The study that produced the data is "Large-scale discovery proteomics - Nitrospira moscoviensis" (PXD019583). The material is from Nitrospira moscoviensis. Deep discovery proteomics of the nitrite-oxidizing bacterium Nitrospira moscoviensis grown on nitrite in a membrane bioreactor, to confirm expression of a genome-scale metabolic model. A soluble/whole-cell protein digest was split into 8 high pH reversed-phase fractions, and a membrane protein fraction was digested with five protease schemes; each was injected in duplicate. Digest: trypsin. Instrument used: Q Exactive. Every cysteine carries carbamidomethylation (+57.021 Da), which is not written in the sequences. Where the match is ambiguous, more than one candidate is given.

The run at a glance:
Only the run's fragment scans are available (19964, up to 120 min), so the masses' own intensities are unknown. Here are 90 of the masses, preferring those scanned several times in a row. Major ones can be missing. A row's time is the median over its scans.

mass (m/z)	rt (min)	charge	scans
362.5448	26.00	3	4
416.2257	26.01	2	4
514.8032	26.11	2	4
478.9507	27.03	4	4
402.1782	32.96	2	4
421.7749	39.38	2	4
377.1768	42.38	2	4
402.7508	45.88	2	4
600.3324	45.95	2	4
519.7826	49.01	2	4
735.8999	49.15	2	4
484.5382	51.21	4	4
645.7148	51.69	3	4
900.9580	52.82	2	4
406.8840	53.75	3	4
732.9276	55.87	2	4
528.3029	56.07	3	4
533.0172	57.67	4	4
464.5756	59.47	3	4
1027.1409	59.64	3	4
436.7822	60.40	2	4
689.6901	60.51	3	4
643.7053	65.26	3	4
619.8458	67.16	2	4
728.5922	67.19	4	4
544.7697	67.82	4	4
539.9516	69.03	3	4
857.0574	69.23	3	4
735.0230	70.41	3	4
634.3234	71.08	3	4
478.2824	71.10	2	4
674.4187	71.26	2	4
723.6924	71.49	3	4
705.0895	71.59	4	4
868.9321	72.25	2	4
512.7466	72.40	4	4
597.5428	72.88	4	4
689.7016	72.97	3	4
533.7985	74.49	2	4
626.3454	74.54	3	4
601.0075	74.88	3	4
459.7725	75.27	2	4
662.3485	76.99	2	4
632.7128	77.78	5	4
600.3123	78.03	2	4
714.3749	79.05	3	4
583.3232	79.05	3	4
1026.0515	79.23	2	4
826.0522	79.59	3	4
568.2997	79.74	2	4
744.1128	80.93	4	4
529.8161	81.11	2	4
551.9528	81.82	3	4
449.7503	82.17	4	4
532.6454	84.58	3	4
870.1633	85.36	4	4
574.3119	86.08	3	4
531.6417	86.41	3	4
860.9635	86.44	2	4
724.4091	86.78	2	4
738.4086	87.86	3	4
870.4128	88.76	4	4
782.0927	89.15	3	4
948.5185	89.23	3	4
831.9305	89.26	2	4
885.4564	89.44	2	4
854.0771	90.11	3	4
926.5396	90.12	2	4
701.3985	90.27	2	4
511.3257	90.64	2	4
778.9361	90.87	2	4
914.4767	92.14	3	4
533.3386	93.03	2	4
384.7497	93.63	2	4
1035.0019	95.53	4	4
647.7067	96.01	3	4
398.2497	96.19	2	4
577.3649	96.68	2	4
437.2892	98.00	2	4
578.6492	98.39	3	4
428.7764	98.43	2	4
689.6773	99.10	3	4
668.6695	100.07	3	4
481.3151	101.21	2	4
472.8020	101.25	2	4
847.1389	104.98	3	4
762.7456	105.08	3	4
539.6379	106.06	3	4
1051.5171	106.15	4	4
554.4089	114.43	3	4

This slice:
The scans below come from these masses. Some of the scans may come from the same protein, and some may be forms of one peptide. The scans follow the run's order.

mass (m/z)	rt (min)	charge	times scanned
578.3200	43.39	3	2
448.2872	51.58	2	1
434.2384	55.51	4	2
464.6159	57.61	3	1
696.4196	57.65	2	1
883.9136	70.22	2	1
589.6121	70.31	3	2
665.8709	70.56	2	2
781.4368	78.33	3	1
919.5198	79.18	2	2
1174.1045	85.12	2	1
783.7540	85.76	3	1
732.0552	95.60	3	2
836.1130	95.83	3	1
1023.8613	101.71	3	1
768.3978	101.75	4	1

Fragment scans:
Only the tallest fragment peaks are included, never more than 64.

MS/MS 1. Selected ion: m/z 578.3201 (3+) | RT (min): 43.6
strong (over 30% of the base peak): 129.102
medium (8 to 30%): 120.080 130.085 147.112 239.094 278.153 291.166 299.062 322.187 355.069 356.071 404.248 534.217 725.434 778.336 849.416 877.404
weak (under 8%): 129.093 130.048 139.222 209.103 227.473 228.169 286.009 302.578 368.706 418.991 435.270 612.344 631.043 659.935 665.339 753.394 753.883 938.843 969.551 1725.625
First choice: VKLDNGHMILAHISGK
Match probability: 0.90
Other candidates: none
From: Translation initiation factor IF-1 (infA, A0A0K2GAM5)
Peak identities: 129.102 y1-H2O, 147.112 y1, 291.166 y3, 130.085 y1-NH3, 725.434 y7, 322.187 internal LAH, 404.248 y4, 612.344 y6, 969.551 y9, 753.394 y14^2, 228.169 b2, 435.270 internal ILAH

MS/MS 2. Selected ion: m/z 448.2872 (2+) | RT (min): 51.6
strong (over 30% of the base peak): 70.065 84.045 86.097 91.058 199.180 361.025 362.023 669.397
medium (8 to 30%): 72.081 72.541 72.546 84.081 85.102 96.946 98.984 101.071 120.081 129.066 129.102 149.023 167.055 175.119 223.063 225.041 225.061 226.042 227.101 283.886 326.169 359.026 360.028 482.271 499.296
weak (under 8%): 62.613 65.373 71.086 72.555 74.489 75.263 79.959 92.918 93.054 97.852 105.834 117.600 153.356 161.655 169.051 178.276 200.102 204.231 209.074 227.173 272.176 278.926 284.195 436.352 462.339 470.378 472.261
First choice: LIGLPLNR
Match probability: 0.95
Other candidates: none
From: histidine kinase (NITMOv2_2680, A0A0K2GEP9)
Peak identities: 86.097 imm(L/I), 199.180 a2, 70.065 imm(P), 669.397 y6, 499.296 y4, 175.119 y1, 482.271 y4-NH3, 284.195 b3, 227.173 b2

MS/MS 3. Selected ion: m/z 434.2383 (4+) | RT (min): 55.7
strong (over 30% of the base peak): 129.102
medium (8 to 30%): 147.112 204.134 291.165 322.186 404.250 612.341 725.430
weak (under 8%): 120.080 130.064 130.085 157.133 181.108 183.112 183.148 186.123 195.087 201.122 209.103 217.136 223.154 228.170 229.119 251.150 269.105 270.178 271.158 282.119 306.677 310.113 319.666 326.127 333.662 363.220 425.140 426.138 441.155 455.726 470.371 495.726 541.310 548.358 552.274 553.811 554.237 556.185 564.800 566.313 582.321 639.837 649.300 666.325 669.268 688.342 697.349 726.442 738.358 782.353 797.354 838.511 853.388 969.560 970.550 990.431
Compared with scan 1, this peptide measures about 0.99 Da heavier. The peaks in common include scan 1's b2, y1, y3, y4, y6, y7 and y9.
First choice: VKLDN(+0.98)GHMILAHISGK
Match probability: 0.98
Other candidates: none
From: Translation initiation factor IF-1 (infA, A0A0K2GAM5)
Peak identities: 129.102 y1-H2O, 291.165 y3, 404.250 y4, 725.430 y7, 322.186 internal LAH, 147.112 y1, 204.134 y2, 612.341 y6, 541.310 y5, 130.085 y1-NH3, 838.511 y8, 969.560 y9, 697.349 y13^2, 639.837 y12^2, 271.158 y5^2, 310.113 internal N(+0.98)GH, 228.170 b2, 425.140 internal DN(+0.98)GH, 553.811 y10^2, 582.321 y11^2, 326.127 internal GHM, 186.123 y2-H2O, 441.155 internal N(+0.98)GHM, 306.677 y6^2, 181.108 y5^3, 363.220 y7^2, 688.342 y13-H2O^2

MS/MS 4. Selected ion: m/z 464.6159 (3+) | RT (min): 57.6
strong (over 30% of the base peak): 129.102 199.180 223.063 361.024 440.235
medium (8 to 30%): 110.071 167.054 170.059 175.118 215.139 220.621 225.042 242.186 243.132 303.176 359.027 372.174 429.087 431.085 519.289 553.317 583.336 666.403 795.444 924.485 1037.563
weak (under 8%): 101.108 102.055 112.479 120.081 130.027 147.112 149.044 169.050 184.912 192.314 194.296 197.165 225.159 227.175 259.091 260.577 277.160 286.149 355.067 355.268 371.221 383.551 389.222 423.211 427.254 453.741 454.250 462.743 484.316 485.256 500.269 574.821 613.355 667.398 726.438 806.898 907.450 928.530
First choice: LLKLEELLHQR
Match probability: 0.99
Other candidates: none
From: Chaperone protein ClpB (clpB, A0A0K2GCG7)
Peak identities: 440.235 y3, 199.180 a2, 553.317 y4, 924.485 y7, 303.176 y2, 220.621 y3^2, 795.444 y6, 583.336 y9^2, 175.118 y1, 1037.563 y8, 110.071 imm(H), 519.289 y8^2, 666.403 y5, 243.132 internal LE, 372.174 internal LEE, 215.139 internal LE-CO, 242.186 internal LK, 462.743 y7^2, 453.741 y7-H2O^2, 389.222 y6-H2O^2, 485.256 internal LEEL, 500.269 internal KLEE, 726.438 b6, 286.149 y2-NH3, 227.175 b2, 277.160 y4^2, 259.091 internal EE, 423.211 y3-NH3, 355.268 b3, 574.821 y9-NH3^2, 102.055 imm(E), 101.108 imm(K)

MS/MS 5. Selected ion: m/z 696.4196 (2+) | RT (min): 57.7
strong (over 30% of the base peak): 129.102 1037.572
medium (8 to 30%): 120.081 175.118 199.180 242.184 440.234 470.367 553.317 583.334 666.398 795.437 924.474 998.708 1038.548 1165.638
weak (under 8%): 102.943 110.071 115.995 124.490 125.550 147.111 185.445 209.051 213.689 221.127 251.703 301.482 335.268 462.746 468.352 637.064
Same neutral mass as scan 4, at another charge and at about the same time. Recurring here: that scan's y3, y4, y5, y6, y7, y7^2, y8 and y9^2.
First choice: LLKLEELLHQR
Match probability: 0.99
Other candidates: none
From: Chaperone protein ClpB (clpB, A0A0K2GCG7)
Peak identities: 1037.572 y8, 924.474 y7, 199.180 a2, 795.437 y6, 175.118 y1, 583.334 y9^2, 440.234 y3, 666.398 y5, 553.317 y4, 242.184 internal LK, 462.746 y7^2, 468.352 b4, 110.071 imm(H)

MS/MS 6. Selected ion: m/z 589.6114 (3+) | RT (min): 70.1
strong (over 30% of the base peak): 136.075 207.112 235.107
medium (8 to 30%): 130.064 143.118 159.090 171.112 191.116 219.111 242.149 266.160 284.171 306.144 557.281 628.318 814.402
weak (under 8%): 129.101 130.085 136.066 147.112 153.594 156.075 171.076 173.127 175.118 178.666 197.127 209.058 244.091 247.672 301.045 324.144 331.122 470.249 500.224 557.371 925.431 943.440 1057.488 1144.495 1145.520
First choice: YAAVAFSDQWASWHK
Match probability: 0.99
Other candidates: none
From: Uncharacterized protein (NITMOv2_1184, A0A0K2G9I3)
Peak identities: 136.075 imm(Y), 207.112 a2, 235.107 b2, 171.112 internal AV, 306.144 b3, 143.118 internal AV-CO, 242.149 internal AAV, 191.116 internal AF-CO, 159.090 imm(W), 284.171 y2, 628.318 y5, 814.402 y6, 557.281 y4, 266.160 y2-H2O, 219.111 internal AF, 925.431 y7-NH3, 470.249 y3, 130.085 y1-NH3, 129.101 y1-H2O, 324.144 internal WH, 147.112 y1, 331.122 internal SDQ, 1057.488 y8, 244.091 internal DQ

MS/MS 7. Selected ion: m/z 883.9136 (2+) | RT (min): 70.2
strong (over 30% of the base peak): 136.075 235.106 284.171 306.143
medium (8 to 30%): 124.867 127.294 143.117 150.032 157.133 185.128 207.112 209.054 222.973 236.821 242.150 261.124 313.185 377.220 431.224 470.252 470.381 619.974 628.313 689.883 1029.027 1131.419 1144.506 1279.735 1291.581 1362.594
The same neutral mass as scan 6, at another charge and at about the same time. The peaks in common include scan 6's b2, b3, y2, y3 and y5.
First choice: YAAVAFSDQWASWHK
Match probability: 0.99
Other candidates: none
From: Uncharacterized protein (NITMOv2_1184, A0A0K2G9I3)
Peak identities: 235.106 b2, 306.143 b3, 284.171 y2, 136.075 imm(Y), 207.112 a2, 242.150 internal AAV, 1144.506 y9, 1291.581 y10, 313.185 internal AAVA, 470.252 y3, 628.313 y5

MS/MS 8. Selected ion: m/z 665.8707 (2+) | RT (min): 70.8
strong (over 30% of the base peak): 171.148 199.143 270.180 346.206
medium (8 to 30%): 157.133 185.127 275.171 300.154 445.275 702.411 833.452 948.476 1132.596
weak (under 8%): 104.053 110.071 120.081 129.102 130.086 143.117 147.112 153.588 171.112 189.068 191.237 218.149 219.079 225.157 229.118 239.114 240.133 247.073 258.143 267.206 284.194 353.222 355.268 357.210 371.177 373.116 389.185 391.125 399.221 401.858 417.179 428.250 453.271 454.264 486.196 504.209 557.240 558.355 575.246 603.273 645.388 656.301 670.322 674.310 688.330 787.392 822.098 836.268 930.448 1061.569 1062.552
First choice: VVALDMGSLVAGAK
Match probability: 0.99
Other candidates: none
From: Chaperone protein ClpB (clpB, A0A0K2GCG7)
Peak identities: 171.148 a2, 199.143 b2, 270.180 b3, 346.206 y4, 948.476 y10, 702.411 y8, 157.133 internal AL-CO, 833.452 y9, 1132.596 y12, 445.275 y5, 275.171 y3, 185.127 internal AL, 300.154 internal ALD, 1061.569 y11, 147.112 y1, 171.112 internal VA, 129.102 y1-H2O, 645.388 y7, 558.355 y6, 229.118 internal LD, 391.125 internal DMGS, 143.117 internal VA-CO, 130.086 y1-NH3, 284.194 internal VAL, 258.143 y3-NH3, 218.149 y2, 219.079 internal DM-CO, 357.210 internal GSLV, 104.053 imm(M), 389.185 internal MGSL, 417.179 internal LDMG, 428.250 y5-NH3, 399.221 internal VALD, 247.073 internal DM, 189.068 internal MG

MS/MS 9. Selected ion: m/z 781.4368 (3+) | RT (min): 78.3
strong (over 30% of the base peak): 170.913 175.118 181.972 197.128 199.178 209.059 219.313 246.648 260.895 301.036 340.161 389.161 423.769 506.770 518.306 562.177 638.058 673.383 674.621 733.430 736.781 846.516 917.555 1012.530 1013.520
First choice: unknown

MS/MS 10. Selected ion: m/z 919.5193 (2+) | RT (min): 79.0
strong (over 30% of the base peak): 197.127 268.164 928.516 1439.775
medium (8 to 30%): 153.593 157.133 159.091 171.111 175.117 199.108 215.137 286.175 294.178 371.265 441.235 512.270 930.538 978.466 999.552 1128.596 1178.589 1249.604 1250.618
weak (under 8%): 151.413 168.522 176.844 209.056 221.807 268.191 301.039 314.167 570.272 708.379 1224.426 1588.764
First choice: LTAIPTLEAPSLSVAGAAR
Match probability: 0.90
Other candidates: none
From: Putative Peptidase U62, TldE-like (NITMOv2_4830, A0A0K2GJR6)
Peak identities: 268.164 b3-H2O, 1439.775 y15, 928.516 y10, 197.127 b2-H2O, 999.552 y11, 286.175 b3, 1128.596 y12, 512.270 internal PTLEA, 199.108 internal PT, 215.137 b2, 175.117 y1, 171.111 internal VA, 314.167 internal LEA

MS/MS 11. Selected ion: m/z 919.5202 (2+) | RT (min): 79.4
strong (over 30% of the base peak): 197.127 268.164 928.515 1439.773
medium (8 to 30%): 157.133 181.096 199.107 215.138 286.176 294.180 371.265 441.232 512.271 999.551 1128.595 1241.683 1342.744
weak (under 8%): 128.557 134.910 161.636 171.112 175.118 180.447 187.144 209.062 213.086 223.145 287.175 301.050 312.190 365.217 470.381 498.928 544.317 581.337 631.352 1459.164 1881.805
Same precursor as scan 10 and at about the same time. The peaks in common include scan 10's b2, b3, y1, y10, y11, y12 and y15.
First choice: LTAIPTLEAPSLSVAGAAR
Match probability: 0.99
Other candidates: none
From: Putative Peptidase U62, TldE-like (NITMOv2_4830, A0A0K2GJR6)
Peak identities: 268.164 b3-H2O, 1439.773 y15, 928.515 y10, 197.127 b2-H2O, 999.551 y11, 1128.595 y12, 286.176 b3, 215.138 b2, 294.180 internal IPT-H2O, 512.271 internal PTLEA, 199.107 internal PT, 441.232 internal PTLE, 181.096 internal PT-H2O, 1241.683 y13, 171.112 internal VA, 312.190 internal IPT, 544.317 y6, 187.144 a2, 175.118 y1, 631.352 y7

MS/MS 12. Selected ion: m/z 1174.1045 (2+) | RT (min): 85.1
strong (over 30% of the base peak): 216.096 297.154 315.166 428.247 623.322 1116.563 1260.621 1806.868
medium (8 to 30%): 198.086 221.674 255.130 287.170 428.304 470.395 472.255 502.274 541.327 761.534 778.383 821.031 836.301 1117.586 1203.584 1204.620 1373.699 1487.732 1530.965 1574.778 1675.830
First choice: NTVLIMTSNIGSPQIFEAQQR
Match probability: 0.99
Other candidates: none
From: Chaperone protein ClpB (clpB, A0A0K2GCG7)
Peak identities: 1260.621 y11, 1116.563 y9, 315.166 b3, 428.247 b4, 1806.868 y16, 216.096 b2, 297.154 b3-H2O, 502.274 y4, 1373.699 y12, 1675.830 y15, 1574.778 y14, 778.383 y6, 1203.584 y10, 1487.732 y13, 198.086 b2-H2O, 287.170 a3, 541.327 b5

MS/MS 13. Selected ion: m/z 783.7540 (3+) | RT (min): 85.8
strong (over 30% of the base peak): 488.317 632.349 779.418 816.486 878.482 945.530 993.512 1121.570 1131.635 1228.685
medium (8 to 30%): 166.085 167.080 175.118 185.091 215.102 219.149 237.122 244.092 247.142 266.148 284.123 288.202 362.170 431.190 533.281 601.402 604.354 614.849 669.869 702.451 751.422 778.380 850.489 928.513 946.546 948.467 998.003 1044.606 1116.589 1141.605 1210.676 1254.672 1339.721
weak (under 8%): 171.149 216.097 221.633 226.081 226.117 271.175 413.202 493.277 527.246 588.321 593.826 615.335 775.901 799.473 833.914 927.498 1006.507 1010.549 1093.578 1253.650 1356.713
First choice: RFQTVFVDQPSVENTISILR
Match probability: 0.99
Other candidates: none
From: Chaperone protein ClpB (clpB, A0A0K2GCG7)
Peak identities: 993.512 b8, 1228.685 y11, 779.418 b6, 632.349 b5, 1121.570 b9, 945.530 y8, 878.482 b7, 816.486 y7, 488.317 y4, 1131.635 y10, 175.118 y1, 1044.606 y9, 850.489 a7, 185.091 internal PS, 601.402 y5, 702.451 y6, 244.092 internal DQ, 167.080 internal PS-H2O, 751.422 a6, 604.354 a5, 1210.676 y11-H2O, 215.102 internal VD, 288.202 y2, 1339.721 y12-NH3, 247.142 internal VF, 928.513 y8-NH3, 533.281 b4, 669.869 y12-H2O^2, 362.170 internal FVD, 219.149 internal VF-CO, 614.849 y11^2, 1093.578 a9, 413.202 internal PSVE, 527.246 internal PSVEN, 226.117 internal QP, 271.175 y2-NH3, 216.097 internal NT

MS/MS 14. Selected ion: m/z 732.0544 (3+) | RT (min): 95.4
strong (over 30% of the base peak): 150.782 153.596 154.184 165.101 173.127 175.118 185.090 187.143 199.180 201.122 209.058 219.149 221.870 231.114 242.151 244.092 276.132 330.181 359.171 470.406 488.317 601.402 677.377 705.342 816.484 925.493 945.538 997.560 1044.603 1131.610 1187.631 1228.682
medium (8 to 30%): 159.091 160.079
First choice: FQTVFVDQPSVENTISILR selected as M+1
Match probability: 0.90
Other candidates: none
From: Chaperone protein ClpB (clpB, A0A0K2GCG7)
Peak identities: 1228.682 y11, 175.118 y1, 276.132 b2, 601.402 y5, 945.538 y8, 488.317 y4, 1044.603 y9, 359.171 b3-H2O, 816.484 y7

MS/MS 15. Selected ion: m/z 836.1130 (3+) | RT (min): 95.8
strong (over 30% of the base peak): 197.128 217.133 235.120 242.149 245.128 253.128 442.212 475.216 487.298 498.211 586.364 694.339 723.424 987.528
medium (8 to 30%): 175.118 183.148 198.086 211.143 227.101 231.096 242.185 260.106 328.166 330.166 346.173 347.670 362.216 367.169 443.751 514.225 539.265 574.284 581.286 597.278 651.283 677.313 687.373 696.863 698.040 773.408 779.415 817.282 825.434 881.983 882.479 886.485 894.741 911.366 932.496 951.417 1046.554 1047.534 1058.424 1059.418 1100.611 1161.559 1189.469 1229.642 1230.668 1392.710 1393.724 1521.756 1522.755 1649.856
First choice: GIPFTEVLKEYELTYHVQLAR
Match probability: 0.99
Other candidates: none
From: Uncharacterized protein (NITMOv2_1737, A0A0K2GC16)
Peak identities: 586.364 y5, 723.424 y6, 987.528 y8, 475.216 internal PFTE, 487.298 y4, 886.485 y7, 330.166 internal TEV, 1522.755 y12 isotope, 574.284 internal PFTEV, 825.434 y13^2, 1393.724 y11 isotope, 328.166 internal PFT-H2O, 362.216 y6^2, 1392.710 y11, 1521.756 y12, 1100.611 y9, 346.173 internal PFT, 175.118 y1, 1046.554 y17^2, 882.479 y14^2 isotope, 779.415 y19^3, 1649.856 y13, 1229.642 y10, 881.983 y14^2, 443.751 y7^2, 696.863 y11^2

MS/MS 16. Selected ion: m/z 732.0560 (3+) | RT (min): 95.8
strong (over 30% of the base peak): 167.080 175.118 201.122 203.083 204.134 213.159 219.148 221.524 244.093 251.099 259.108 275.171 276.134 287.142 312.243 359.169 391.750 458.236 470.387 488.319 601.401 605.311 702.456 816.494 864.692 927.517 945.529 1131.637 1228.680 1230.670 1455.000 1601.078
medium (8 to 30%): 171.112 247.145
First choice: FQTVFVDQPSVENTISILR selected as M+1
Match probability: 0.99
Other candidates: none
From: Chaperone protein ClpB (clpB, A0A0K2GCG7)
Peak identities: 945.529 y8, 488.319 y4, 816.494 y7, 1228.680 y11, 201.122 internal TV, 1131.637 y10, 276.134 b2, 359.169 b3-H2O, 175.118 y1, 702.456 y6, 259.108 b2-NH3, 244.093 internal DQ, 605.311 b5-H2O, 458.236 b4-H2O, 219.148 internal VF-CO, 601.401 y5, 927.517 y8-H2O, 247.145 internal VF

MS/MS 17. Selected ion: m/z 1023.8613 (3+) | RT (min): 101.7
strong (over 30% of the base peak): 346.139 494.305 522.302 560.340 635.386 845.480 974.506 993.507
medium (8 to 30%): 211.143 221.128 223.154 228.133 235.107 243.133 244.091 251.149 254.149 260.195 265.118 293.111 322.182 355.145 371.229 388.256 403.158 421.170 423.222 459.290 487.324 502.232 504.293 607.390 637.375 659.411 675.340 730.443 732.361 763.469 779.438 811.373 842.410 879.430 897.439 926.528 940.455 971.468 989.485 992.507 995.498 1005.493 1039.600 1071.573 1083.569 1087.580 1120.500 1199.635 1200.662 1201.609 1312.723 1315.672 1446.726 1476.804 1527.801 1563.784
First choice: LSALHIPIKDQMEFMNNLEDAVTAQLK
Match probability: 0.99
Other candidates: none
From: Uncharacterized protein (NITMOv2_1184, A0A0K2G9I3)
Peak identities: 635.386 b6, 522.302 b5, 560.340 y5, 974.506 y9, 845.480 y8, 494.305 a5, 260.195 y2, 730.443 y7, 254.149 b3-H2O, 1087.580 y10, 1315.672 y12, 459.290 y4, 607.390 a6, 504.293 b5-H2O, 388.256 y3, 1446.726 y13, 659.411 y6, 371.229 y3-NH3, 1476.804 b13
Probable second peptide in the scan: EYAGVSQLCLYYIGGILK [z=2] - 293.111 b2, 421.170 b4, 487.324 y5, 763.469 y7, 926.528 y8, 1312.723 y11

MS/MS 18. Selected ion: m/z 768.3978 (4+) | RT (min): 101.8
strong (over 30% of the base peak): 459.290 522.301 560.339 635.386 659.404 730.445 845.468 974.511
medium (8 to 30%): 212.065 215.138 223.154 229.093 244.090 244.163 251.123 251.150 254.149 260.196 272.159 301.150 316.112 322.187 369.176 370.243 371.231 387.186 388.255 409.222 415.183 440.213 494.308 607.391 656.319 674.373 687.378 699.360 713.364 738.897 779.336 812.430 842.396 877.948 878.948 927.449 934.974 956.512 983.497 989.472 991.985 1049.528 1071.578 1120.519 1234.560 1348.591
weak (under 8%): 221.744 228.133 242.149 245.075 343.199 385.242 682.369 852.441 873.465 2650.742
First choice: LSALHIPIKDQMEFMNNLEDAVTAQLK selected as M+1
Match probability: 0.99
Other candidates: none
From: Uncharacterized protein (NITMOv2_1184, A0A0K2G9I3)
Peak identities: 635.386 b6, 845.468 y8, 560.339 y5, 974.511 y9, 522.301 b5, 659.404 y6, 459.290 y4, 730.445 y7, 301.150 internal TAQ, 388.255 y3, 956.512 y9-H2O, 991.985 b17^2, 494.308 a5, 254.149 b3-H2O, 812.430 b14^2, 607.391 a6, 934.974 b16^2, 251.150 internal LH, 260.196 y2, 371.231 y3-NH3, 877.948 b15^2, 699.360 b18^3, 927.449 y16^2, 244.090 internal DQ, 223.154 internal LH-CO, 738.897 b13^2, 713.364 internal PIKDQM, 272.159 b3, 229.093 internal NN, 370.243 y3-H2O, 316.112 internal EDA, 244.163 a3, 322.187 internal ALH, 415.183 internal EDAV, 387.186 internal DAVT, 674.373 b12^2, 242.149 internal QL, 228.133 internal NL, 245.075 internal ED, 385.242 b4, 343.199 internal AVTA

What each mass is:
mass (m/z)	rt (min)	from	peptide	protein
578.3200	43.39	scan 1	VKLDNGHMILAHISGK	infA
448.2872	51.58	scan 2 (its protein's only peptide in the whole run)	LIGLPLNR	histidine kinase (A0A0K2GEP9) (rests on one peptide)
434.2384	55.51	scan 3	VKLDN(+0.98)GHMILAHISGK	infA
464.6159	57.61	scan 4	LLKLEELLHQR	clpB
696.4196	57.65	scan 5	LLKLEELLHQR	clpB
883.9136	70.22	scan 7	YAAVAFSDQWASWHK	Uncharacterized protein (A0A0K2G9I3)
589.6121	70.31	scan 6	YAAVAFSDQWASWHK	Uncharacterized protein (A0A0K2G9I3)
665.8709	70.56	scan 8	VVALDMGSLVAGAK	clpB
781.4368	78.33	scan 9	not assigned	-
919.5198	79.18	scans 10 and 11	LTAIPTLEAPSLSVAGAAR	Putative Peptidase U62, TldE-like (A0A0K2GJR6)
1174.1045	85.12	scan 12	NTVLIMTSNIGSPQIFEAQQR	clpB
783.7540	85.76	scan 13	RFQTVFVDQPSVENTISILR	clpB
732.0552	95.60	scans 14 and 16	FQTVFVDQPSVENTISILR selected as M+1	clpB
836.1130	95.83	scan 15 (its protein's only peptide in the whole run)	GIPFTEVLKEYELTYHVQLAR	Uncharacterized protein (A0A0K2GC16) (rests on one peptide)
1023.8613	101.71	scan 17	LSALHIPIKDQMEFMNNLEDAVTAQLK	Uncharacterized protein (A0A0K2G9I3)
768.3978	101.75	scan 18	LSALHIPIKDQMEFMNNLEDAVTAQLK selected as M+1	Uncharacterized protein (A0A0K2G9I3)

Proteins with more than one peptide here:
- Scans 4, 5, 8, 12, 13, 14 and 16: 5 peptides of Chaperone protein ClpB (clpB, A0A0K2GCG7). These scans cover residues 236-249, 331-350, 562-572 and 714-734 of its 865 residues.
- Scans 6, 7, 17 and 18: 2 peptides of Uncharacterized protein (NITMOv2_1184, A0A0K2G9I3). These scans cover residues 64-90 and 259-273 of its 277 residues.